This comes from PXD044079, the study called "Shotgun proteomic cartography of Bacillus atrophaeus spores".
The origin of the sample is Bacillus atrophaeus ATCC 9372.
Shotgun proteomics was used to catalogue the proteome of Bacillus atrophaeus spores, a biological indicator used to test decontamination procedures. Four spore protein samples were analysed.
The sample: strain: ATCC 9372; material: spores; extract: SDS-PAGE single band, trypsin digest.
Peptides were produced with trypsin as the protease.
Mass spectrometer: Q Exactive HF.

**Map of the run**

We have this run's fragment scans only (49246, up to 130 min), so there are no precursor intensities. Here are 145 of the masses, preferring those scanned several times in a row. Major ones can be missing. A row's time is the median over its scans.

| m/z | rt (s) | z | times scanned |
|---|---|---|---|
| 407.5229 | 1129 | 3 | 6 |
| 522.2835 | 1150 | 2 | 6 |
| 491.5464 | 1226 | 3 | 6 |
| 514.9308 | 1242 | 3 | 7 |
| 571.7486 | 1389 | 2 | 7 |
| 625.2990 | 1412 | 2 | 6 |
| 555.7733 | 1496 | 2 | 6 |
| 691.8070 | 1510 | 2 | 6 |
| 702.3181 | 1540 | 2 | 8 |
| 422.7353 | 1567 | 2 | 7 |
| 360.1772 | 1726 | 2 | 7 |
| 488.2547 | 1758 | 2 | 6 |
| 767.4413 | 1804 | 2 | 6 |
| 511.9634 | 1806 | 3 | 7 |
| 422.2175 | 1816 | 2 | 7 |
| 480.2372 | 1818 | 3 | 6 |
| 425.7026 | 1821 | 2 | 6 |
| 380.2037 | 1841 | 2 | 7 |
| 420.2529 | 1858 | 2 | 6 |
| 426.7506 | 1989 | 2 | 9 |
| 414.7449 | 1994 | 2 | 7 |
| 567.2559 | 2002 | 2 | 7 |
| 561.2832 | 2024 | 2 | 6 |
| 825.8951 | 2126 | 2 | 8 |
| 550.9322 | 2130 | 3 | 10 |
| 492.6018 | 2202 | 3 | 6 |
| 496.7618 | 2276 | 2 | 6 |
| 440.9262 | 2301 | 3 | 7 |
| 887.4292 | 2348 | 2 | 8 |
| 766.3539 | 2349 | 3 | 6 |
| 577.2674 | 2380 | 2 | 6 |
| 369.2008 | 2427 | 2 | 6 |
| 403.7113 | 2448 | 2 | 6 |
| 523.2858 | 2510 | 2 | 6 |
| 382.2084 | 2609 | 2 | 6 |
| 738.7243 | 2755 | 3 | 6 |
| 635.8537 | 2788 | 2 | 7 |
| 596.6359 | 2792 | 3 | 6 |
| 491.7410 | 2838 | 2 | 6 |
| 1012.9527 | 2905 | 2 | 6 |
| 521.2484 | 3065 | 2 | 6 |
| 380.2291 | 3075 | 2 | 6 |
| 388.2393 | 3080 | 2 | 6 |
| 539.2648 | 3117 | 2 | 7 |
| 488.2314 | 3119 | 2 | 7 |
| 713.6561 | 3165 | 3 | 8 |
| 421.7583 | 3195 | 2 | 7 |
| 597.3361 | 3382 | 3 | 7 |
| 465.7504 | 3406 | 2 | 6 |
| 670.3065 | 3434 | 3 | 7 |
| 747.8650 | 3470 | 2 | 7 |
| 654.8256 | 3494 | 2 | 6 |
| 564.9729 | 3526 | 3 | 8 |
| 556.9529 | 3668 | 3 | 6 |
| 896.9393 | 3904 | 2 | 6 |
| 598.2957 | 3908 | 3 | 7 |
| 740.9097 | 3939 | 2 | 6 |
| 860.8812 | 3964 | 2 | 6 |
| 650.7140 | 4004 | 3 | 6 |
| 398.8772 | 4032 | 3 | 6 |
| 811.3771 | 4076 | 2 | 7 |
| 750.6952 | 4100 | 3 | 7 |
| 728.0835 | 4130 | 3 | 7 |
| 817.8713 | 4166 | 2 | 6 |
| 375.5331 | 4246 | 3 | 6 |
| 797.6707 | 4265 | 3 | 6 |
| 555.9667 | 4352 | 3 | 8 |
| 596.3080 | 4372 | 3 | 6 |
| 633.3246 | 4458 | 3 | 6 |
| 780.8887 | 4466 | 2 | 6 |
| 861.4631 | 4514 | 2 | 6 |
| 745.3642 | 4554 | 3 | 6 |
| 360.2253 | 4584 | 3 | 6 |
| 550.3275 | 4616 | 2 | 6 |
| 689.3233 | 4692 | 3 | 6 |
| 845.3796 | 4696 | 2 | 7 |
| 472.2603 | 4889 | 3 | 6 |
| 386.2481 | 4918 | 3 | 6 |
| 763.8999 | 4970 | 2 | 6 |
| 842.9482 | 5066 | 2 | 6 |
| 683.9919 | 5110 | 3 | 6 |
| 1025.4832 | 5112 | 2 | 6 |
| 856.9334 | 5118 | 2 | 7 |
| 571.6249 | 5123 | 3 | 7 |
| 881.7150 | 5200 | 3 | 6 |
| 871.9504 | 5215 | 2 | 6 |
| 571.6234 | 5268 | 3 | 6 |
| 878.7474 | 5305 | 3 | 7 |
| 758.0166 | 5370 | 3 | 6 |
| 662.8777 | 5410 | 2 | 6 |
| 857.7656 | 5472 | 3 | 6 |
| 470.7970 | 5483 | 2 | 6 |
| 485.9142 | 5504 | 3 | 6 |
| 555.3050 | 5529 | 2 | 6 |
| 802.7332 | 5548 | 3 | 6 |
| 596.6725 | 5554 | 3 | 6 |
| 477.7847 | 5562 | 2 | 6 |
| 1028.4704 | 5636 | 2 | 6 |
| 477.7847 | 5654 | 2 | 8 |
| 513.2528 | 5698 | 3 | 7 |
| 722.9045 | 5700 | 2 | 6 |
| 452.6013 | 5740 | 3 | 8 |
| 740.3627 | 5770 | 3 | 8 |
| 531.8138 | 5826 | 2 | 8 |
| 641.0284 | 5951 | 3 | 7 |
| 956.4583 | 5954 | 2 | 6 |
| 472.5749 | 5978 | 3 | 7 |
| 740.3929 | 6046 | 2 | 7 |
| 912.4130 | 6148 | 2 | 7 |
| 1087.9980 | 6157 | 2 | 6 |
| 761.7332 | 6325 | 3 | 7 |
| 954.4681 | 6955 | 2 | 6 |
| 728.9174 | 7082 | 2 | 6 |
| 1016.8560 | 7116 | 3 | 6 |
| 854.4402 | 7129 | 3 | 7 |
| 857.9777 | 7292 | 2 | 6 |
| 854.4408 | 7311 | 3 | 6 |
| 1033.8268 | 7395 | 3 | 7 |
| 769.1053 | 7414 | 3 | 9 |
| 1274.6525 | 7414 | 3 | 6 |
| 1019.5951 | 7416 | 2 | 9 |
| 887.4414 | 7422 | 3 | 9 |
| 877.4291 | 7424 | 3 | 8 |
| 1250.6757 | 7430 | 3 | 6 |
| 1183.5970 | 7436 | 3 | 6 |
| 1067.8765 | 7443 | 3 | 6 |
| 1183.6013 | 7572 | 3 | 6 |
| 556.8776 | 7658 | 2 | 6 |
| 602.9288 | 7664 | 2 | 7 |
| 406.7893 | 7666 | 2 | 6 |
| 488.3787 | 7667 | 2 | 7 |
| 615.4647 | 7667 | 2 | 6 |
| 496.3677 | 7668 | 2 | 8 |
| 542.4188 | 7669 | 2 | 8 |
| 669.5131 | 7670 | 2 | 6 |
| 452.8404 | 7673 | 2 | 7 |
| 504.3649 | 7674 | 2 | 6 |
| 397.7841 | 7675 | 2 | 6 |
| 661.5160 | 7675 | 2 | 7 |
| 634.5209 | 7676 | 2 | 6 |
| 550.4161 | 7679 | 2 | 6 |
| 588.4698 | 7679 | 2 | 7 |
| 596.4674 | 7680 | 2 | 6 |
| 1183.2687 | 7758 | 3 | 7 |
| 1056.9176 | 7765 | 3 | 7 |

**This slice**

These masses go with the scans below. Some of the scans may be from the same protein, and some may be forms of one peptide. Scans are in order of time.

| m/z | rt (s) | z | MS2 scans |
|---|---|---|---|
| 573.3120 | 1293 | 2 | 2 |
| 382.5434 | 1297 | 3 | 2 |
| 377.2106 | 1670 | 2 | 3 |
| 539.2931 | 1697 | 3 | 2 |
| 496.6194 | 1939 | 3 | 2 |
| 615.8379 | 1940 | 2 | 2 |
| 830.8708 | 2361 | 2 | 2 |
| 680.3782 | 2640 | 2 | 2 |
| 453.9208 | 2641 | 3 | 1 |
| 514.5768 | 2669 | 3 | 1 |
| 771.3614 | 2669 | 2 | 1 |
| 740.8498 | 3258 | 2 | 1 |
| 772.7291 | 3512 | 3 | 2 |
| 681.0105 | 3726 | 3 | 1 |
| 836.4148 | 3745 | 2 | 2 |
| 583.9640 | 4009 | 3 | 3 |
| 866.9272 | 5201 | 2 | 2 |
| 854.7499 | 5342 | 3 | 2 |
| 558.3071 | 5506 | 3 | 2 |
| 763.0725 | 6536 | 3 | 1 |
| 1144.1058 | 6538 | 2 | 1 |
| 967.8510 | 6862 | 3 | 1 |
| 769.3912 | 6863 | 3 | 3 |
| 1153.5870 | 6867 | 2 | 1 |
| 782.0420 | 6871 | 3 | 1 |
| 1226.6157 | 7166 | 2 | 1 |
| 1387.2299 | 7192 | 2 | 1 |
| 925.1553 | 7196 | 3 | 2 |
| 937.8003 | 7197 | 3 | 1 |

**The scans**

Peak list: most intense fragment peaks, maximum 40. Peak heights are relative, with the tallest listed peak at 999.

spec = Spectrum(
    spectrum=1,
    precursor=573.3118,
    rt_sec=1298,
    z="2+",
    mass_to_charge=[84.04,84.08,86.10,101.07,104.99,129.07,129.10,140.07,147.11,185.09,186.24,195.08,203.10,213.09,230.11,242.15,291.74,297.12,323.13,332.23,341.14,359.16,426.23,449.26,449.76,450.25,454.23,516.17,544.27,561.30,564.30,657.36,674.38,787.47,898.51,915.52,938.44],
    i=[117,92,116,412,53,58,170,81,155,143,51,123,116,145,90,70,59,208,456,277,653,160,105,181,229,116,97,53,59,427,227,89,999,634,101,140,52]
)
Match: ETQILNDGKK (confidence 0.99)
Protein: Member of the processed secretome (BATR1942_16815, A0ABM5M2I9)
Ion assignments: 84.04 [imm E-H2O], 84.08 [imm K-NH3], 86.10 [imm L/I], 101.07 [imm Q], 129.10 [y1-H2O+], 147.11 [y1+], 203.10 [a2+], 213.09 [b2-H2O+], 230.11 [int. TQ], 242.15 [int. QI], 332.23 [y3+], 341.14 [b3-H2O+], 359.16 [b3+], 449.26 [y8-H2O++], 449.76 [y8-NH3++], 454.23 [b4-H2O+], 544.27 [y5-NH3+], 561.30 [y5+], 564.30 [precursor-H2O++], 657.36 [y6-NH3+], 674.38 [y6+], 787.47 [y7+], 915.52 [y8+]

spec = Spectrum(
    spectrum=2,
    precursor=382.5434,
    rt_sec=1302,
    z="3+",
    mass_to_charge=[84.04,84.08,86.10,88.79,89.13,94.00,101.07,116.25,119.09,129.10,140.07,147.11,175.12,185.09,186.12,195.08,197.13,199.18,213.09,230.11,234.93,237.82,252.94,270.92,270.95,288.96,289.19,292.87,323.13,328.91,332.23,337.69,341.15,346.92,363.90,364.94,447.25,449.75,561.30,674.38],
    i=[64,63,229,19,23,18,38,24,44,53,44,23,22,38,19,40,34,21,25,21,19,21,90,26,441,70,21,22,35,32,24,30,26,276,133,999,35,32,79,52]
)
Same neutral mass as scan 1, in a different charge state and at about the same time. Recurring here: scan 1's y1+, y3+, y5+ and y6+.
Match: ETQILNDGKK (confidence 0.99)
Protein: Member of the processed secretome (BATR1942_16815, A0ABM5M2I9)
Ion assignments: 84.04 [imm E-H2O], 84.08 [imm K-NH3], 86.10 [imm L/I], 101.07 [imm Q], 129.10 [y1-H2O+], 147.11 [y1+], 213.09 [b2-H2O+], 332.23 [y3+], 337.69 [y6++], 341.15 [b3-H2O+], 447.25 [y4+], 449.75 [y8-NH3++], 561.30 [y5+], 674.38 [y6+]

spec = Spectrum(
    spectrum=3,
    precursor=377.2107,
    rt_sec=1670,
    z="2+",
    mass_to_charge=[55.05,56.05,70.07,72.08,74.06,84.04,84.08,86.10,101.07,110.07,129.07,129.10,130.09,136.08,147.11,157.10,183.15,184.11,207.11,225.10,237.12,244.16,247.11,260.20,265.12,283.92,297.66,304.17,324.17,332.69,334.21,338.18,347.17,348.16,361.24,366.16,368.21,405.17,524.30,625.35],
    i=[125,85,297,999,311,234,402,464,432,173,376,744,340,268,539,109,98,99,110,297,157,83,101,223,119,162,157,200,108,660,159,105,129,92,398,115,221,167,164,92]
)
Match: AGTYTIK (confidence 0.99)
Protein: Member of the processed secretome (BATR1942_16815, A0ABM5M2I9)
Ion assignments: 74.06 [imm T], 84.08 [imm K-NH3], 86.10 [imm L/I], 101.07 [a2+], 129.07 [b2+], 129.10 [y1-H2O+], 130.09 [y1-NH3+], 136.08 [imm Y], 147.11 [y1+], 237.12 [int. TY-CO], 247.11 [int. TY-H2O], 260.20 [y2+], 265.12 [int. TY], 304.17 [y5-H2O++], 332.69 [y6-H2O++], 348.16 [int. TYT-H2O], 361.24 [y3+], 366.16 [int. TYT], 368.21 [precursor-H2O++], 524.30 [y4+], 625.35 [y5+]

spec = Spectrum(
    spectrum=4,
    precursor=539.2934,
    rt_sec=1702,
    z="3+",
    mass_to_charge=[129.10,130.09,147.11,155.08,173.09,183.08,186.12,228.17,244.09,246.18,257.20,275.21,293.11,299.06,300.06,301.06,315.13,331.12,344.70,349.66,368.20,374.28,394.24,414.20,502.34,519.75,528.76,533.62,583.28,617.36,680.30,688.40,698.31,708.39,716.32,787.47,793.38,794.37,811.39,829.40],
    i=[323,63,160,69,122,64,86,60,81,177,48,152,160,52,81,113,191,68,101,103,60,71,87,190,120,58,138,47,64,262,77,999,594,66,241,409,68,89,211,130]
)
Match: EAGKTNDLVADQVKK (confidence 0.99)
Protein: Triosephosphate isomerase (tpiA, A0ABM5M187)
Ion assignments: 129.10 [y1-H2O+], 130.09 [y1-NH3+], 147.11 [y1+], 173.09 [a2+], 183.08 [b2-H2O+], 186.12 [int. GK], 228.17 [int. VK], 244.09 [int. DQ], 257.20 [y2-H2O+], 275.21 [y2+], 315.13 [int. ADQ], 331.12 [int. TND], 344.70 [y6++], 349.66 [b7-H2O++], 368.20 [b4-H2O+], 374.28 [y3+], 394.24 [y7++], 414.20 [int. VADQ], 502.34 [y4+], 533.62 [precursor-NH3+++], 583.28 [b6-H2O+], 617.36 [y5+], 688.40 [y6+], 698.31 [b7-H2O+], 708.39 [y13++], 716.32 [b7+], 787.47 [y7+], 811.39 [b8-H2O+], 829.40 [b8+]

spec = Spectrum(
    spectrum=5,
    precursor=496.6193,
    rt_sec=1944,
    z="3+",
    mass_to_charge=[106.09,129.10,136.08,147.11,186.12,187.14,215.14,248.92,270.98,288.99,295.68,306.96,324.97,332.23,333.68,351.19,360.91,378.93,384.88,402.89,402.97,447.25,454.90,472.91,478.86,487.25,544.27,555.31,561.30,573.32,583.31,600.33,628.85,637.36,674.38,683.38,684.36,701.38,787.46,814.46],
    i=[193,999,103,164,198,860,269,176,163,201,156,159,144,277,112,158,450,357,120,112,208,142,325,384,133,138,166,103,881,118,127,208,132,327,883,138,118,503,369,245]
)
Compared with scan 1, this peptide measures about 342.23 Da heavier. Recurring here: scan 1's y1+, y3+, y5+, y6+ and y7+. Shifted by that mass: that scan's b3+ to 701.38 (b6+ here).
Match: TLKETQILNDGKK (confidence 0.99)
Protein: Member of the processed secretome (BATR1942_16815, A0ABM5M2I9)
Ion assignments: 129.10 [y1-H2O+], 147.11 [y1+], 186.12 [int. GK], 187.14 [a2+], 215.14 [b2+], 332.23 [y3+], 351.19 [b6++], 447.25 [y4+], 487.25 [int. KETQ], 544.27 [y5-NH3+], 555.31 [b5-H2O+], 561.30 [y5+], 573.32 [b5+], 628.85 [y11-NH3++], 637.36 [y11++], 674.38 [y6+], 683.38 [b6-H2O+], 684.36 [b6-NH3+], 701.38 [b6+], 787.46 [y7+], 814.46 [b7+]

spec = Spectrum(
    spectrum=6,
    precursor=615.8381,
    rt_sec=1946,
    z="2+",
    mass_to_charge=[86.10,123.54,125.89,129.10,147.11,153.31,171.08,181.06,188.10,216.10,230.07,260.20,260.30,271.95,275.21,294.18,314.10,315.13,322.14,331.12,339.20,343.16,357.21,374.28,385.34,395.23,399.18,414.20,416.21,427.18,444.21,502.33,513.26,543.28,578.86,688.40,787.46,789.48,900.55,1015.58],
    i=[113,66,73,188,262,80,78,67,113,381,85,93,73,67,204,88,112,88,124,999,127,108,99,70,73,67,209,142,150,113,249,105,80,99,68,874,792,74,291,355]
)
Relative to scan 4, this peptide measures about 385.20 Da lighter. Recurring here: that scan's y1+, y2+, y3+, y4+, y6+ and y7+. Shifted by that mass: that scan's b7+ to 331.12 (b3+ here), b8+ to 444.21 (b4+ here).
Match: TNDLVADQVKK (confidence 0.99)
Protein: Triosephosphate isomerase (tpiA, A0ABM5M187)
Ion assignments: 86.10 [imm L/I], 129.10 [y1-H2O+], 147.11 [y1+], 188.10 [a2+], 216.10 [b2+], 275.21 [y2+], 314.10 [b3-NH3+], 315.13 [int. ADQ], 331.12 [b3+], 343.16 [int. NDL], 374.28 [y3+], 414.20 [int. VADQ], 416.21 [a4+], 427.18 [b4-NH3+], 444.21 [b4+], 502.33 [y4+], 543.28 [b5+], 688.40 [y6+], 787.46 [y7+], 900.55 [y8+], 1015.58 [y9+]

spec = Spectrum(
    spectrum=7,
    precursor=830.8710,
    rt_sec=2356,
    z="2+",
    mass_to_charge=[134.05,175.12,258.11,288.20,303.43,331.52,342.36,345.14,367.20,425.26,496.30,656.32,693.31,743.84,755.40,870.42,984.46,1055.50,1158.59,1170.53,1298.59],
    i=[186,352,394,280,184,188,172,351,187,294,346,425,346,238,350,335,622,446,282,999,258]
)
Match: SSTSQDANDVC[Carbamidomethyl]AHIR (confidence 0.99)
Protein: Triosephosphate isomerase (tpiA, A0ABM5M187)
Ion assignments: 175.12 [y1+], 258.11 [b3-H2O+], 288.20 [y2+], 345.14 [b4-H2O+], 425.26 [y3+], 496.30 [y4+], 656.32 [y5+], 693.31 [y12++], 743.84 [y13++], 755.40 [y6+], 870.42 [y7+], 984.46 [y8+], 1055.50 [y9+], 1170.53 [y10+], 1298.59 [y11+]

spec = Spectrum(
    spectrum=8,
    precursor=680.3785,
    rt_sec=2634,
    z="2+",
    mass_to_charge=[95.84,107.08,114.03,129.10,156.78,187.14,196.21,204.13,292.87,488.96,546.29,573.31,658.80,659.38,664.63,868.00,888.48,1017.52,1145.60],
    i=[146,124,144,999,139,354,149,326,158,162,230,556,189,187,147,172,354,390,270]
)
Relative to scan 5, the neutral mass is about 128.09 Da lighter. Shifted by that mass, divided by the ion's charge: scan 5's y3+ to 204.13 (y2+ here), y6+ to 546.29 (y5+ here), y7+ to 659.38 (y6+ here), y11++ to 573.31 (y10++ here).
Match: TLKETQILNDGK (confidence 0.99)
Protein: Member of the processed secretome (BATR1942_16815, A0ABM5M2I9)
Ion assignments: 129.10 [y1-H2O+], 187.14 [a2+], 204.13 [y2+], 546.29 [y5+], 573.31 [y10++], 659.38 [y6+], 888.48 [y8+], 1017.52 [y9+], 1145.60 [y10+]

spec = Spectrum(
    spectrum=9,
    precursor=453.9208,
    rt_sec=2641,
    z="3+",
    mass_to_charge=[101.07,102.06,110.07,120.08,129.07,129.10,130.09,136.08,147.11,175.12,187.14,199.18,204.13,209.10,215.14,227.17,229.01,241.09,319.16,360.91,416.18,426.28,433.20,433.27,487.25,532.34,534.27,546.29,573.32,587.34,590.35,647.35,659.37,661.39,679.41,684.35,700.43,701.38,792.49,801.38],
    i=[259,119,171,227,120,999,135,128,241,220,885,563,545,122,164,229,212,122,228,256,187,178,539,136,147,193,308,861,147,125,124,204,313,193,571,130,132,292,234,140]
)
Same neutral mass as scan 8, in a different charge state and at about the same time. Shared peaks include that scan's y2+, y5+ and y6+.
Match: TLKETQILNDGK (confidence 0.99)
Protein: Member of the processed secretome (BATR1942_16815, A0ABM5M2I9)
Ion assignments: 101.07 [imm Q], 102.06 [imm E], 129.10 [y1-H2O+], 130.09 [y1-NH3+], 147.11 [y1+], 187.14 [a2+], 204.13 [y2+], 215.14 [b2+], 319.16 [y3+], 416.18 [y4-NH3+], 433.20 [y4+], 487.25 [int. KETQ], 546.29 [y5+], 659.37 [y6+], 684.35 [b6-NH3+], 701.38 [b6+]
Apparently also in the isolation window: ILFVGTKK [z=2] - 227.17 [b2+], 433.27 [y4+], 532.34 [y5+], 679.41 [y6+], 792.49 [y7+]

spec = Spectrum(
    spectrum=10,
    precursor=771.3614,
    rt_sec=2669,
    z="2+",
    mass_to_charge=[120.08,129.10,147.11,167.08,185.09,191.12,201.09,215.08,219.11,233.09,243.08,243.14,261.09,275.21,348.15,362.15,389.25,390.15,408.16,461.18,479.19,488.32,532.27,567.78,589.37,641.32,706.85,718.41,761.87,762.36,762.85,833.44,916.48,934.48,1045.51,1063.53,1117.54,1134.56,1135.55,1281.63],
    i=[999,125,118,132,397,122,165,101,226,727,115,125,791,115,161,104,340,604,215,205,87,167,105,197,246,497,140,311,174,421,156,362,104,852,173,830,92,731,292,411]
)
Match: EMFAETDETVNKK (confidence 0.99)
Protein: Triosephosphate isomerase (tpiA, A0ABM5M187)
Ion assignments: 120.08 [imm F], 129.10 [y1-H2O+], 147.11 [y1+], 191.12 [int. FA-CO], 201.09 [int. AE], 219.11 [int. FA], 233.09 [a2+], 243.08 [b2-H2O+], 243.14 [int. NK], 261.09 [b2+], 275.21 [y2+], 348.15 [int. FAE], 389.25 [y3+], 390.15 [b3-H2O+], 408.16 [b3+], 461.18 [b4-H2O+], 479.19 [b4+], 488.32 [y4+], 532.27 [y9++], 567.78 [y10++], 589.37 [y5+], 641.32 [y11++], 718.41 [y6+], 762.36 [precursor-H2O++], 762.85 [precursor-NH3++], 833.44 [y7+], 916.48 [y8-H2O+], 934.48 [y8+], 1045.51 [y9-H2O+], 1063.53 [y9+], 1117.54 [y10-NH3+], 1134.56 [y10+], 1281.63 [y11+]

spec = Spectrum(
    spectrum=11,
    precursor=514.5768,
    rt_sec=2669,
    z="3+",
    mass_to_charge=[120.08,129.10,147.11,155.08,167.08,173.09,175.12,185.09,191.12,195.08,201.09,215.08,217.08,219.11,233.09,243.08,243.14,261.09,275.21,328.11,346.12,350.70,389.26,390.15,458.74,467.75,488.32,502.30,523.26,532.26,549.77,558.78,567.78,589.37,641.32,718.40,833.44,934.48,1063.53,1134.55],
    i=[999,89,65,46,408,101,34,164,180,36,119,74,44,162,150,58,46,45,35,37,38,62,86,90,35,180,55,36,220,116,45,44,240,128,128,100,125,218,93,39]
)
Same neutral mass as scan 10, at another charge and at about the same time. The peaks in common include that scan's y6+, y7+, y8+, y9+, y9++, y10+, y10++ and y11++.
Match: EMFAETDETVNKK (confidence 0.99)
Protein: Triosephosphate isomerase (tpiA, A0ABM5M187)
Ion assignments: 120.08 [imm F], 129.10 [y1-H2O+], 147.11 [y1+], 173.09 [int. AE-CO], 191.12 [int. FA-CO], 201.09 [int. AE], 217.08 [int. TD], 219.11 [int. FA], 233.09 [a2+], 243.08 [b2-H2O+], 243.14 [int. NK], 261.09 [b2+], 275.21 [y2+], 328.11 [int. ETD-H2O], 346.12 [int. ETD], 350.70 [y6-H2O++], 390.15 [b3-H2O+], 458.74 [y8-H2O++], 467.75 [y8++], 488.32 [y4+], 523.26 [y9-H2O++], 532.26 [y9++], 558.78 [y10-H2O++], 567.78 [y10++], 589.37 [y5+], 641.32 [y11++], 718.40 [y6+], 833.44 [y7+], 934.48 [y8+], 1063.53 [y9+], 1134.55 [y10+]

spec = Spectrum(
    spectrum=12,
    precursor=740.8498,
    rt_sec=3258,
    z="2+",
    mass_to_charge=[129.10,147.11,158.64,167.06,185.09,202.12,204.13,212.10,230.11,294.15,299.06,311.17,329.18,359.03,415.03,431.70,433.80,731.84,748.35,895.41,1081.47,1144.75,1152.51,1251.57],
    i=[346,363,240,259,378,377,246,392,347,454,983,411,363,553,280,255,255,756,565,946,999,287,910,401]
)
Match: QTVAGEFGQETADK (confidence 0.90)
Protein: Triosephosphate isomerase (tpiA, A0ABM5M187)
Ion assignments: 129.10 [y1-H2O+], 147.11 [y1+], 202.12 [a2+], 212.10 [b2-H2O+], 230.11 [b2+], 311.17 [b3-H2O+], 329.18 [b3+], 731.84 [precursor-H2O++], 748.35 [y7+], 895.41 [y8+], 1081.47 [y10+], 1152.51 [y11+], 1251.57 [y12+]

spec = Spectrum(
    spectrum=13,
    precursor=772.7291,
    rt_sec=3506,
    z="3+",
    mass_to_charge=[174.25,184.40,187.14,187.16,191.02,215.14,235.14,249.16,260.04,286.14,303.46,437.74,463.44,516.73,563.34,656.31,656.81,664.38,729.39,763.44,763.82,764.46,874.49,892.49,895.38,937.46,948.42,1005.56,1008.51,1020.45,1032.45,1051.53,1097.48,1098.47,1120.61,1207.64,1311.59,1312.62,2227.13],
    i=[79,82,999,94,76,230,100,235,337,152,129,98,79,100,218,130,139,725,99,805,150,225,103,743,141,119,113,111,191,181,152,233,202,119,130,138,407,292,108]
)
Match: TINSTKEYATSDIEVTYRPK (confidence 0.99)
Protein: Member of the processed secretome (BATR1942_16815, A0ABM5M2I9)
Ion assignments: 187.14 [a2+], 215.14 [b2+], 437.74 [y7-H2O++], 563.34 [y4+], 656.31 [b12++], 656.81 [b12++ isotope], 664.38 [y5+], 763.44 [y6+], 874.49 [y7-H2O+], 892.49 [y7+], 937.46 [b8+], 1005.56 [y8+], 1008.51 [b9+], 1051.53 [y18++], 1120.61 [y9+], 1207.64 [y10+], 1311.59 [b12+]

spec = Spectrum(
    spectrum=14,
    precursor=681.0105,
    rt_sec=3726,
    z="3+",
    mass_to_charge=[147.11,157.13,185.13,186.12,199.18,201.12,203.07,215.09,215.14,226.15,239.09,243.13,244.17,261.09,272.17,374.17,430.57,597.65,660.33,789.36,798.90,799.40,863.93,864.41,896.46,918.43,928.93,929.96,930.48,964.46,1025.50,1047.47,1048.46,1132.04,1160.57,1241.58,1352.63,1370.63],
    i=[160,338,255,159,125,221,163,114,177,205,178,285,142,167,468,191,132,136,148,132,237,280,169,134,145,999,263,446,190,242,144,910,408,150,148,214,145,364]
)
Match: IAMELIESEEDSKYQKK (confidence 0.90)
Protein: HEAT repeat domain-containing protein (BATR1942_06800, A0ABN3ZCR8)
Ion assignments: 147.11 [y1+], 157.13 [a2+], 185.13 [b2+], 374.17 [int. MEL], 798.90 [y13++], 799.40 [y13++ isotope], 896.46 [y7+], 928.93 [y15++], 964.46 [y16++], 1025.50 [y8+], 1241.58 [y10+], 1352.63 [y11-H2O+], 1370.63 [y11+]

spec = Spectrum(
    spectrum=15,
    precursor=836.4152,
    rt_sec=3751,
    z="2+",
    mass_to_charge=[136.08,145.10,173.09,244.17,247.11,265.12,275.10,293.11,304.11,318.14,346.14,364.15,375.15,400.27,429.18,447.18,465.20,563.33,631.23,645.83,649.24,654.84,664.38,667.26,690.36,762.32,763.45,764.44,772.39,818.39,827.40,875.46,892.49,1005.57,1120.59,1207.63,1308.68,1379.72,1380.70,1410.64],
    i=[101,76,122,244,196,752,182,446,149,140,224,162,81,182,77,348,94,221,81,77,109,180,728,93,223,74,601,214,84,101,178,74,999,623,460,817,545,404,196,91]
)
Compared with scan 13, the neutral mass is about 644.35 Da lighter. Recurring here: that scan's y4+, y5+, y6+, y7+, y8+, y9+ and y10+. Shifted by that mass: that scan's b8+ to 293.11 (b2+ here).
Match: EYATSDIEVTYRPK (confidence 0.99)
Protein: Member of the processed secretome (BATR1942_16815, A0ABM5M2I9)
Ion assignments: 136.08 [imm Y], 145.10 [int. AT-CO], 173.09 [int. AT], 244.17 [y2+], 265.12 [a2+], 275.10 [b2-H2O+], 293.11 [b2+], 304.11 [int. TSD], 346.14 [b3-H2O+], 364.15 [b3+], 375.15 [int. ATSD], 400.27 [y3+], 447.18 [b4-H2O+], 465.20 [b4+], 563.33 [y4+], 649.24 [b6-H2O+], 654.84 [y11++], 664.38 [y5+], 667.26 [b6+], 690.36 [y12++], 762.32 [b7-H2O+], 763.45 [y6+], 827.40 [precursor-H2O++], 875.46 [y7-NH3+], 892.49 [y7+], 1005.57 [y8+], 1120.59 [y9+], 1207.63 [y10+], 1308.68 [y11+], 1379.72 [y12+], 1410.64 [b12-H2O+]

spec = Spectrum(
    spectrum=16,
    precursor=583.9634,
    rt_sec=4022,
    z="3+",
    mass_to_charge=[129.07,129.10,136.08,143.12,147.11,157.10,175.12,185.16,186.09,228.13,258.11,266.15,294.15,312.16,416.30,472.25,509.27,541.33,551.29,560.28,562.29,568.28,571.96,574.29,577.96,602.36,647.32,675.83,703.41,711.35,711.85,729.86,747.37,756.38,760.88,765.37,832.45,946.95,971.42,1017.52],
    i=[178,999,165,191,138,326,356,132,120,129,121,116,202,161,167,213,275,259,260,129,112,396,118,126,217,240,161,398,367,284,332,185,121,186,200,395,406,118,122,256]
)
Match: QTVAGEFGQETADKLR (confidence 0.99)
Protein: Triosephosphate isomerase (tpiA, A0ABM5M187)
Ion assignments: 129.07 [int. AG], 175.12 [y1+], 186.09 [int. GQ], 228.13 [int. VAG], 258.11 [int. QE], 312.16 [b3-NH3+], 416.30 [y3+], 472.25 [y8-NH3++], 509.27 [y9++], 574.29 [y10-NH3++], 577.96 [precursor-H2O+++], 602.36 [y5+], 647.32 [y11++], 675.83 [y12++], 703.41 [y6+], 711.35 [y13++], 711.85 [y13++ isotope], 760.88 [y14++], 832.45 [y7+], 1017.52 [y9+]

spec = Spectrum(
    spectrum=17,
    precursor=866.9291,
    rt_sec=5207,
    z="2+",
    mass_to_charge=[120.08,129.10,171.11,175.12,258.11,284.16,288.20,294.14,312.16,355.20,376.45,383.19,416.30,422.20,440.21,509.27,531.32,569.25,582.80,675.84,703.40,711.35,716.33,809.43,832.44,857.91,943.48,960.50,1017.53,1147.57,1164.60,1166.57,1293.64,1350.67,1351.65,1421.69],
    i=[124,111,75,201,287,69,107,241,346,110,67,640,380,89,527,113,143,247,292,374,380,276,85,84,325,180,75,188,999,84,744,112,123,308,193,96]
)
Against scan 16, the neutral mass is about 17.02 Da lighter. Recurring here: that scan's y1+, y3+, y6+, y7+, y9+, y9++, y12++ and y13++.
Match: [Gln->pyro-Glu]-QTVAGEFGQETADKLR (confidence 0.99)
Protein: Triosephosphate isomerase (tpiA, A0ABM5M187)
Ion assignments: 120.08 [imm F], 171.11 [int. VA], 175.12 [y1+], 258.11 [int. QE], 284.16 [a3+], 288.20 [y2+], 294.14 [b3-H2O+], 312.16 [b3+], 355.20 [a4+], 383.19 [b4+], 416.30 [y3+], 422.20 [b5-H2O+], 440.21 [b5+], 509.27 [y9++], 531.32 [y4+], 569.25 [b6+], 582.80 [y10++], 675.84 [y12++], 703.40 [y6+], 711.35 [y13++], 716.33 [b7+], 832.44 [y7+], 857.91 [precursor-H2O++], 943.48 [y8-NH3+], 960.50 [y8+], 1017.53 [y9+], 1147.57 [y10-NH3+], 1164.60 [y10+], 1293.64 [y11+], 1350.67 [y12+], 1421.69 [y13+]

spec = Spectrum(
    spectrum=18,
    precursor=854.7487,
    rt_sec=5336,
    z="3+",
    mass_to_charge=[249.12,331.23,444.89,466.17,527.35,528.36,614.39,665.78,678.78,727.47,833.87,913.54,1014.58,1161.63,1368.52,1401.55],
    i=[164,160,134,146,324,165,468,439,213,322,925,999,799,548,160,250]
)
Match: VGAQNM[Oxidation]HFEENGAFTGEISPVALK (confidence 0.90)
Protein: Triosephosphate isomerase (tpiA, A0ABM5M187)
Ion assignments: 249.12 [int. FT], 331.23 [y3+], 527.35 [y5+], 614.39 [y6+], 665.78 [b12++], 727.47 [y7+], 913.54 [y9+], 1014.58 [y10+]

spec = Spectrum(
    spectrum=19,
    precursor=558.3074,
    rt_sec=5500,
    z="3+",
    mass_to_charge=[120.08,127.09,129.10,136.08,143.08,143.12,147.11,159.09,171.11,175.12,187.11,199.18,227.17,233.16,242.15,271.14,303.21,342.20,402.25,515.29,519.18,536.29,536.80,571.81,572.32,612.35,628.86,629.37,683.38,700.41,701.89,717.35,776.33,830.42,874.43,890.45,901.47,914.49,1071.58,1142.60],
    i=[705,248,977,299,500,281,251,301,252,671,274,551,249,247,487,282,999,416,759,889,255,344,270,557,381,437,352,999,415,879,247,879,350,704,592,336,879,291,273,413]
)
Match: AAQFLAGLAISDPDKR (confidence 0.99)
Protein: HEAT repeat domain-containing protein (BATR1942_06800, A0ABN3ZCR8)
Ion assignments: 120.08 [imm F], 143.08 [b2+], 143.12 [int. GL-CO], 171.11 [int. GL], 175.12 [y1+], 242.15 [int. LAG], 271.14 [b3+], 303.21 [y2+], 515.29 [y4+], 536.29 [y10++], 571.81 [y11++], 701.89 [y13++], 717.35 [y6+], 830.42 [y7+], 901.47 [y8+], 1071.58 [y10+], 1142.60 [y11+]
Apparently also in the isolation window: MKEIASVDVANLINR [z=3] - 402.25 [y3+], 629.37 [y5+], 874.43 [b8+], 914.49 [y8+]

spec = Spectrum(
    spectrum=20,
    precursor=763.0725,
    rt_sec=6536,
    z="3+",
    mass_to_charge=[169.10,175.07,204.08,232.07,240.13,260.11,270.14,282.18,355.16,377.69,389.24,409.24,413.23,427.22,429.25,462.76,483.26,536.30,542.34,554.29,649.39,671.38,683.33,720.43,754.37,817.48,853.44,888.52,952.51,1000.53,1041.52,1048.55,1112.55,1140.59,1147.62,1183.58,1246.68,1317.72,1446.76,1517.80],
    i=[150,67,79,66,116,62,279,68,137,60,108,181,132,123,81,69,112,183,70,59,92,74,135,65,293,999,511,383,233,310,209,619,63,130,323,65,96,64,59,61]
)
Match: SSIPAADKAEAVVC[Carbamidomethyl]APALFLEK (confidence 0.99)
Protein: Triosephosphate isomerase (tpiA, A0ABM5M187)
Ion assignments: 169.10 [int. PA], 175.07 [b2+], 204.08 [int. C[Carbamidomethyl]A-CO], 232.07 [int. C[Carbamidomethyl]A], 240.13 [int. PAA], 260.11 [int. VC[Carbamidomethyl]], 270.14 [b3-H2O+], 282.18 [int. IPA], 355.16 [int. PAAD], 389.24 [y3+], 409.24 [y7++], 429.25 [int. PALF], 483.26 [int. PAADK], 536.30 [y4+], 542.34 [int. PALFL], 554.29 [int. PAADKA], 649.39 [y5+], 671.38 [int. PALFLE], 720.43 [y6+], 817.48 [y7+], 888.52 [y8+], 1000.53 [y19++], 1041.52 [b11+], 1048.55 [y9+], 1140.59 [b12+], 1147.62 [y10+], 1246.68 [y11+], 1317.72 [y12+], 1446.76 [y13+], 1517.80 [y14+]

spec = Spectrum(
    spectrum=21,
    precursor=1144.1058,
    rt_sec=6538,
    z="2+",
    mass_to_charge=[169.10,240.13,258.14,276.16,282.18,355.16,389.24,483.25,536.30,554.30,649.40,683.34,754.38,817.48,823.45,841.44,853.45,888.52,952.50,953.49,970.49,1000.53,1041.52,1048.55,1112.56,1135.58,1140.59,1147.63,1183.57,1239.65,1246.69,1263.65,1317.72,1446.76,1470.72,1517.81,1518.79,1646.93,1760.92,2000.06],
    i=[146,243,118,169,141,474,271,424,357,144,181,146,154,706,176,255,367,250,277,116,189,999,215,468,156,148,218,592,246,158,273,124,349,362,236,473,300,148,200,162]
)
Same neutral mass as scan 20, in a different charge state and at about the same time. Shared peaks include scan 20's y8+, y9+, y10+, y11+, y12+, y13+, y14+ and y19++.
Match: SSIPAADKAEAVVC[Carbamidomethyl]APALFLEK (confidence 0.99)
Protein: Triosephosphate isomerase (tpiA, A0ABM5M187)
Ion assignments: 169.10 [int. PA], 240.13 [int. PAA], 258.14 [y2-H2O+], 276.16 [y2+], 282.18 [int. IPA], 355.16 [int. PAAD], 389.24 [y3+], 536.30 [y4+], 554.30 [int. PAADKA], 649.40 [y5+], 817.48 [y7+], 823.45 [y15++], 841.44 [b9+], 888.52 [y8+], 970.49 [b10+], 1000.53 [y19++], 1041.52 [b11+], 1048.55 [y9+], 1135.58 [precursor-NH3++], 1140.59 [b12+], 1147.63 [y10+], 1239.65 [b13+], 1246.69 [y11+], 1317.72 [y12+], 1446.76 [y13+], 1470.72 [b15+], 1517.81 [y14+], 1760.92 [y16+], 2000.06 [y19+]

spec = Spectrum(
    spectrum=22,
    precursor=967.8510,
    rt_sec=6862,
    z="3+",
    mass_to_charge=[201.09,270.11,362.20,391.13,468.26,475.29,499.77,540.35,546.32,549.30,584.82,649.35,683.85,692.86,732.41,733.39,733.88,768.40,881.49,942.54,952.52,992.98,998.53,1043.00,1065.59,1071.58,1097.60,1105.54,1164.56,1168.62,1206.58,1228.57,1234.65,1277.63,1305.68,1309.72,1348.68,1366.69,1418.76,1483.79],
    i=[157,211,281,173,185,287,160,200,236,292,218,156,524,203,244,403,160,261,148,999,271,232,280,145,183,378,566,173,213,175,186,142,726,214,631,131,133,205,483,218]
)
Match: KGLAGLSQDQVAESVIAYEPIWAIGTGK (confidence 0.99)
Protein: Triosephosphate isomerase (tpiA, A0ABM5M187)
Ion assignments: 201.09 [int. AE], 362.20 [y4+], 468.26 [int. PIWA], 475.29 [y5+], 499.77 [b10++], 540.35 [b6+], 546.32 [y6+], 549.30 [b11++], 584.82 [b12++], 649.35 [b13++], 683.85 [b14-H2O++], 692.86 [b14++], 732.41 [y7+], 733.39 [b15-H2O++], 733.88 [b15-NH3++], 942.54 [y9+], 952.52 [y18++], 998.53 [b10+], 1071.58 [y10+], 1097.60 [b11+], 1168.62 [b12+], 1234.65 [y11+], 1305.68 [y12+], 1366.69 [b14-H2O+], 1418.76 [y13+], 1483.79 [b15+]

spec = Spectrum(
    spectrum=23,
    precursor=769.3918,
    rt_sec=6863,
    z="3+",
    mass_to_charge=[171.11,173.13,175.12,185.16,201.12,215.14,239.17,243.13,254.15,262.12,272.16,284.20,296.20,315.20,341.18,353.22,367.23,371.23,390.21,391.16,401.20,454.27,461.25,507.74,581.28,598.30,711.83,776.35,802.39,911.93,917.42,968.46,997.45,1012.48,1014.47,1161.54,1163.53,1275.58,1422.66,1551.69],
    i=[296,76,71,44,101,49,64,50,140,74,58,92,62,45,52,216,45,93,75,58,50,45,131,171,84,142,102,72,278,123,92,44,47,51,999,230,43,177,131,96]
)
Match: AVLSLGTIEFNFPDGFHANTR (confidence 0.99)
Protein: Member of the processed secretome (BATR1942_16815, A0ABM5M2I9)
Ion assignments: 171.11 [b2+], 173.13 [int. LS-CO], 175.12 [y1+], 201.12 [int. LS], 215.14 [int. TI], 243.13 [int. IE], 254.15 [int. LGT-H2O], 262.12 [int. FN], 272.16 [int. LGT], 284.20 [b3+], 353.22 [b4-H2O+], 371.23 [b4+], 390.21 [y3+], 391.16 [int. EFN], 401.20 [int. GTIE], 461.25 [y4+], 507.74 [y9++], 581.28 [y10++], 598.30 [y5+], 711.83 [y12++], 776.35 [y13++], 802.39 [y7+], 911.93 [y16++], 917.42 [y8+], 968.46 [y17++], 997.45 [y9-NH3+], 1014.47 [y9+], 1161.54 [y10+], 1275.58 [y11+], 1422.66 [y12+], 1551.69 [y13+]

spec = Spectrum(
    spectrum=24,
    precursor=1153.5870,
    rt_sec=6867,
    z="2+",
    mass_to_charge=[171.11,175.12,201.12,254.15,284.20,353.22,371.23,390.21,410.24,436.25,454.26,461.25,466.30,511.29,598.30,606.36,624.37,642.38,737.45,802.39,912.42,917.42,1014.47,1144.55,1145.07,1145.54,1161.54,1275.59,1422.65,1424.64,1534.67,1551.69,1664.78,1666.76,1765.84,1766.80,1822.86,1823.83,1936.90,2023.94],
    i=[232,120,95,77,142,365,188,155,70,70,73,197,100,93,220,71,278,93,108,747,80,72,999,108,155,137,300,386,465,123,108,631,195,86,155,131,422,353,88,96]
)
Same neutral mass as scan 23, at another charge and at about the same time. The peaks in common include that scan's y5+, y7+, y8+, y9+, y10+, y11+, y12+ and y13+.
Match: AVLSLGTIEFNFPDGFHANTR (confidence 0.99)
Protein: Member of the processed secretome (BATR1942_16815, A0ABM5M2I9)
Ion assignments: 171.11 [b2+], 175.12 [y1+], 201.12 [int. LS], 284.20 [b3+], 353.22 [b4-H2O+], 371.23 [b4+], 390.21 [y3+], 461.25 [y4+], 466.30 [b5-H2O+], 598.30 [y5+], 624.37 [b7-H2O+], 642.38 [b7+], 737.45 [b8-H2O+], 802.39 [y7+], 917.42 [y8+], 1014.47 [y9+], 1145.07 [precursor-NH3++], 1161.54 [y10+], 1275.59 [y11+], 1422.65 [y12+], 1534.67 [y13-NH3+], 1551.69 [y13+], 1664.78 [y14+], 1765.84 [y15+], 1822.86 [y16+]

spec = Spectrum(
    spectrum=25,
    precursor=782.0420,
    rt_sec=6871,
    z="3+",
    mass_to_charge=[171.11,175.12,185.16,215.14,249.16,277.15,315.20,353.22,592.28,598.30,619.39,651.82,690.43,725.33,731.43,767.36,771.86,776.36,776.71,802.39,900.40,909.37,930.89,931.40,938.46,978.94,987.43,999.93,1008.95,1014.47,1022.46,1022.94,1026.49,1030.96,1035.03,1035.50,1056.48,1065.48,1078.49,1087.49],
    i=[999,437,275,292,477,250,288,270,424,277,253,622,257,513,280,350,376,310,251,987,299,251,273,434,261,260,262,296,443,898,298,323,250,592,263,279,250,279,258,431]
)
Match: AVLSLGTIEFNFPDGFHANTR plus a potassium ion in place of a proton (+37.956 Da), site not determined (confidence 0.40)
Protein: Member of the processed secretome (BATR1942_16815, A0ABM5M2I9), if the peptide is right
Ion assignments: 171.11 [b2+], 175.12 [y1+], 215.14 [int. TI], 353.22 [b4-H2O+], 598.30 [y5+], 725.33 [y19+++], 776.36 [precursor-NH3+++], 802.39 [y7+], 900.40 [y8-NH3+], 930.89 [y16++], 931.40 [y16++ isotope], 978.94 [y17-NH3++], 987.43 [y17++], 1014.47 [y9+], 1022.46 [y18-NH3++], 1026.49 [b19-NH3++], 1030.96 [y18++], 1078.49 [y19-H2O++], 1087.49 [y19++]

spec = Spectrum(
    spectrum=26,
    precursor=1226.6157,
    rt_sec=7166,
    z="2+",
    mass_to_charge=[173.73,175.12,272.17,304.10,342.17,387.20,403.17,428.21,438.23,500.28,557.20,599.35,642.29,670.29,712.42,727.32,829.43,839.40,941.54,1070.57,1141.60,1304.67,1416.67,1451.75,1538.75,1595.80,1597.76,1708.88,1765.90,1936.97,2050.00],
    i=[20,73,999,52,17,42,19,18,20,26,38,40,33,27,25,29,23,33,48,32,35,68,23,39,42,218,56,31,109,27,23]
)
Match: GDMVNGLGIGSFYAETQLVIDPR (confidence 0.99)
Protein: Member of the processed secretome (BATR1942_16815, A0ABM5M2I9)
Ion assignments: 175.12 [y1+], 272.17 [y2+], 304.10 [b3+], 342.17 [int. NGLG], 387.20 [y3+], 403.17 [b4+], 500.28 [y4+], 557.20 [b6-NH3+], 599.35 [y5+], 670.29 [b7-NH3+], 712.42 [y6+], 727.32 [b8-NH3+], 839.40 [b9-H2O+], 941.54 [y8+], 1070.57 [y9+], 1141.60 [y10+], 1304.67 [y11+], 1451.75 [y12+], 1595.80 [y14+], 1708.88 [y15+], 1765.90 [y16+]

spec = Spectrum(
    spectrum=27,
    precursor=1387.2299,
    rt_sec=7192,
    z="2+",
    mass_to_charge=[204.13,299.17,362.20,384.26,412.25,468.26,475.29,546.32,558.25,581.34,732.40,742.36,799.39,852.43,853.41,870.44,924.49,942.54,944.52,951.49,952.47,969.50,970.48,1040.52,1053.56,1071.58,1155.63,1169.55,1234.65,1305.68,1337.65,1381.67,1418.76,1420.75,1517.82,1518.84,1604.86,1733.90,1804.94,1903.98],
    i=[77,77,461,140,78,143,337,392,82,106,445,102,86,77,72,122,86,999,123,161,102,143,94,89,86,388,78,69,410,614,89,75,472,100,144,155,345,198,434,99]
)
Relative to scan 22, the neutral mass is about 128.09 Da lighter. The peaks in common include that scan's y5+, y6+, y7+, y9+, y10+, y11+, y12+ and y13+. Moved by the same mass: that scan's b10+ to 870.44 (b9+ here), b11+ to 969.50 (b10+ here), b12+ to 1040.52 (b11+ here).
Match: GLAGLSQDQVAESVIAYEPIWAIGTGK (confidence 0.99)
Protein: Triosephosphate isomerase (tpiA, A0ABM5M187)
Ion assignments: 204.13 [y2+], 299.17 [b4+], 362.20 [y4+], 384.26 [a5+], 412.25 [b5+], 468.26 [int. PIWA], 475.29 [y5+], 546.32 [y6+], 581.34 [int. PIWAI], 732.40 [y7+], 742.36 [b8+], 852.43 [b9-H2O+], 853.41 [b9-NH3+], 870.44 [b9+], 942.54 [y9+], 951.49 [b10-H2O+], 952.47 [b10-NH3+], 969.50 [b10+], 1040.52 [b11+], 1053.56 [y10-H2O+], 1071.58 [y10+], 1234.65 [y11+], 1305.68 [y12+], 1337.65 [b14-H2O+], 1418.76 [y13+], 1517.82 [y14+], 1604.86 [y15+], 1733.90 [y16+], 1804.94 [y17+]

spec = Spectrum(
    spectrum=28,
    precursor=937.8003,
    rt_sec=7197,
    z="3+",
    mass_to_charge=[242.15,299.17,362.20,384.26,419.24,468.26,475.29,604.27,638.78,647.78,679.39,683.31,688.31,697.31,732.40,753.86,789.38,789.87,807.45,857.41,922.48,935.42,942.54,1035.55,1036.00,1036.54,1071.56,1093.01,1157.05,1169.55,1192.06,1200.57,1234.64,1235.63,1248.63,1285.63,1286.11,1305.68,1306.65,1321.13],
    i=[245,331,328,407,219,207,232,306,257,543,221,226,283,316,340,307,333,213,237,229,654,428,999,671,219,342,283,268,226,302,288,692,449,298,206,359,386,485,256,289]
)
Compared with scan 27, the neutral mass is about 37.93 Da heavier. Shared peaks include that scan's b4+, y4+, y5+, y7+, y9+, y10+, y11+ and y12+.
Match: GLAGLSQDQVAESVIAYEPIWAIGTGK, carrying a calcium ion in place of two protons (+37.947 Da) at an undetermined site (confidence 0.90)
Protein: Triosephosphate isomerase (tpiA, A0ABM5M187)
Ion assignments: 242.15 [b3+], 299.17 [b4+], 362.20 [y4+], 468.26 [int. PIWA], 475.29 [y5+], 732.40 [y7+], 942.54 [y9+], 1071.56 [y10+], 1093.01 [y20++], 1157.05 [y21++], 1192.06 [y22-NH3++], 1200.57 [y22++], 1234.64 [y11+], 1285.63 [y24++], 1305.68 [y12+], 1321.13 [y25++]

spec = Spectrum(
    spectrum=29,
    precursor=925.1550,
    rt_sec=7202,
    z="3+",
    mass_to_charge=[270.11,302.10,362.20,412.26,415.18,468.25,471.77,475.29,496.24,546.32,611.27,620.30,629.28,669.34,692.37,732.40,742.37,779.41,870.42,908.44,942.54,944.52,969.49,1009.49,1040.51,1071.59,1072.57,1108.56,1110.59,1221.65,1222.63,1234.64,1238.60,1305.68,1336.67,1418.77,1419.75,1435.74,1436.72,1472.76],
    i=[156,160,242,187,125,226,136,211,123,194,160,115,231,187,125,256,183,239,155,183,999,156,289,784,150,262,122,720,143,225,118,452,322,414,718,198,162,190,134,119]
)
The same neutral mass as scan 27, in a different charge state and at about the same time. Shared peaks include scan 27's y5+, y6+, y7+, y9+, y10+, y11+, y12+ and y13+.
Match: GLAGLSQDQVAESVIAYEPIWAIGTGK (confidence 0.99)
Protein: Triosephosphate isomerase (tpiA, A0ABM5M187)
Ion assignments: 362.20 [y4+], 412.26 [b5+], 471.77 [y9++], 475.29 [y5+], 546.32 [y6+], 732.40 [y7+], 742.37 [b8+], 870.42 [b9+], 942.54 [y9+], 969.49 [b10+], 1071.59 [y10+], 1234.64 [y11+], 1238.60 [b13-H2O+], 1305.68 [y12+], 1418.77 [y13+]

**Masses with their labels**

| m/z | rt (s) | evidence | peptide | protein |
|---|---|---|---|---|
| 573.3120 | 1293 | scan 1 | ETQILNDGKK | Member of the processed secretome (A0ABM5M2I9) |
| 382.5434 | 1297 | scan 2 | ETQILNDGKK | Member of the processed secretome (A0ABM5M2I9) |
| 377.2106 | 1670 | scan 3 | AGTYTIK | Member of the processed secretome (A0ABM5M2I9) |
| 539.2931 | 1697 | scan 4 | EAGKTNDLVADQVKK | tpiA |
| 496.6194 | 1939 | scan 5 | TLKETQILNDGKK | Member of the processed secretome (A0ABM5M2I9) |
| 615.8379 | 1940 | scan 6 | TNDLVADQVKK | tpiA |
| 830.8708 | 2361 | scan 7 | SSTSQDANDVC[Carbamidomethyl]AHIR | tpiA |
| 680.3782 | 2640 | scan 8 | TLKETQILNDGK | Member of the processed secretome (A0ABM5M2I9) |
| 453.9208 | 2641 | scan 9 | TLKETQILNDGK | Member of the processed secretome (A0ABM5M2I9) |
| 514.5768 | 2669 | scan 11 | EMFAETDETVNKK | tpiA |
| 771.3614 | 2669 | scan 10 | EMFAETDETVNKK | tpiA |
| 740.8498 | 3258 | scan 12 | QTVAGEFGQETADK | tpiA |
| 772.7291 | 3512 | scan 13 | TINSTKEYATSDIEVTYRPK | Member of the processed secretome (A0ABM5M2I9) |
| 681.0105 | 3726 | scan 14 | IAMELIESEEDSKYQKK | HEAT repeat domain-containing protein (A0ABN3ZCR8) |
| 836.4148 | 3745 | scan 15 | EYATSDIEVTYRPK | Member of the processed secretome (A0ABM5M2I9) |
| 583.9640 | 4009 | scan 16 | QTVAGEFGQETADKLR | tpiA |
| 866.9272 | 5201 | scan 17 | [Gln->pyro-Glu]-QTVAGEFGQETADKLR | tpiA |
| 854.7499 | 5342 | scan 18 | VGAQNM[Oxidation]HFEENGAFTGEISPVALK | tpiA |
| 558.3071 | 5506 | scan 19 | AAQFLAGLAISDPDKR | HEAT repeat domain-containing protein (A0ABN3ZCR8) |
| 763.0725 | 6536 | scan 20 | SSIPAADKAEAVVC[Carbamidomethyl]APALFLEK | tpiA |
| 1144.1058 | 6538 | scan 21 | SSIPAADKAEAVVC[Carbamidomethyl]APALFLEK | tpiA |
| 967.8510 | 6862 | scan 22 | KGLAGLSQDQVAESVIAYEPIWAIGTGK | tpiA |
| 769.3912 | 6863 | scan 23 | AVLSLGTIEFNFPDGFHANTR | Member of the processed secretome (A0ABM5M2I9) |
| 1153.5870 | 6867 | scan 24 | AVLSLGTIEFNFPDGFHANTR | Member of the processed secretome (A0ABM5M2I9) |
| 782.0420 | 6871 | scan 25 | AVLSLGTIEFNFPDGFHANTR plus a potassium ion in place of a proton (+37.956 Da), site not determined (only a guess) | Member of the processed secretome (A0ABM5M2I9), if the peptide is right |
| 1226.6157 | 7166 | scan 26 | GDMVNGLGIGSFYAETQLVIDPR | Member of the processed secretome (A0ABM5M2I9) |
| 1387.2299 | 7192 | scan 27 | GLAGLSQDQVAESVIAYEPIWAIGTGK | tpiA |
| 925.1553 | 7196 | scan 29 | GLAGLSQDQVAESVIAYEPIWAIGTGK | tpiA |
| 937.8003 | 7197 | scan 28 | GLAGLSQDQVAESVIAYEPIWAIGTGK plus a calcium ion in place of two protons (+37.947 Da), site not determined | tpiA |

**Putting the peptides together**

- Scans 1, 2, 3, 5, 8, 9, 13, 15, 23, 24 and 26: 8 peptides of Member of the processed secretome (BATR1942_16815, A0ABM5M2I9). These scans cover residues 38-78, 85-97 and 124-153 of its 153 residues. Scan 25 may belong here too.
- Scans 4, 6, 7, 10, 11, 12, 16, 17, 18, 20, 21, 22, 27, 28 and 29: 10 peptides of Triosephosphate isomerase (tpiA, A0ABM5M187). These scans cover residues 28-49, 61-84, 100-112 and 135-207 of its 253 residues.
- Scans 14 and 19: 2 peptides of HEAT repeat domain-containing protein (BATR1942_06800, A0ABN3ZCR8). These scans cover residues 60-75 and 159-175 of its 181 residues.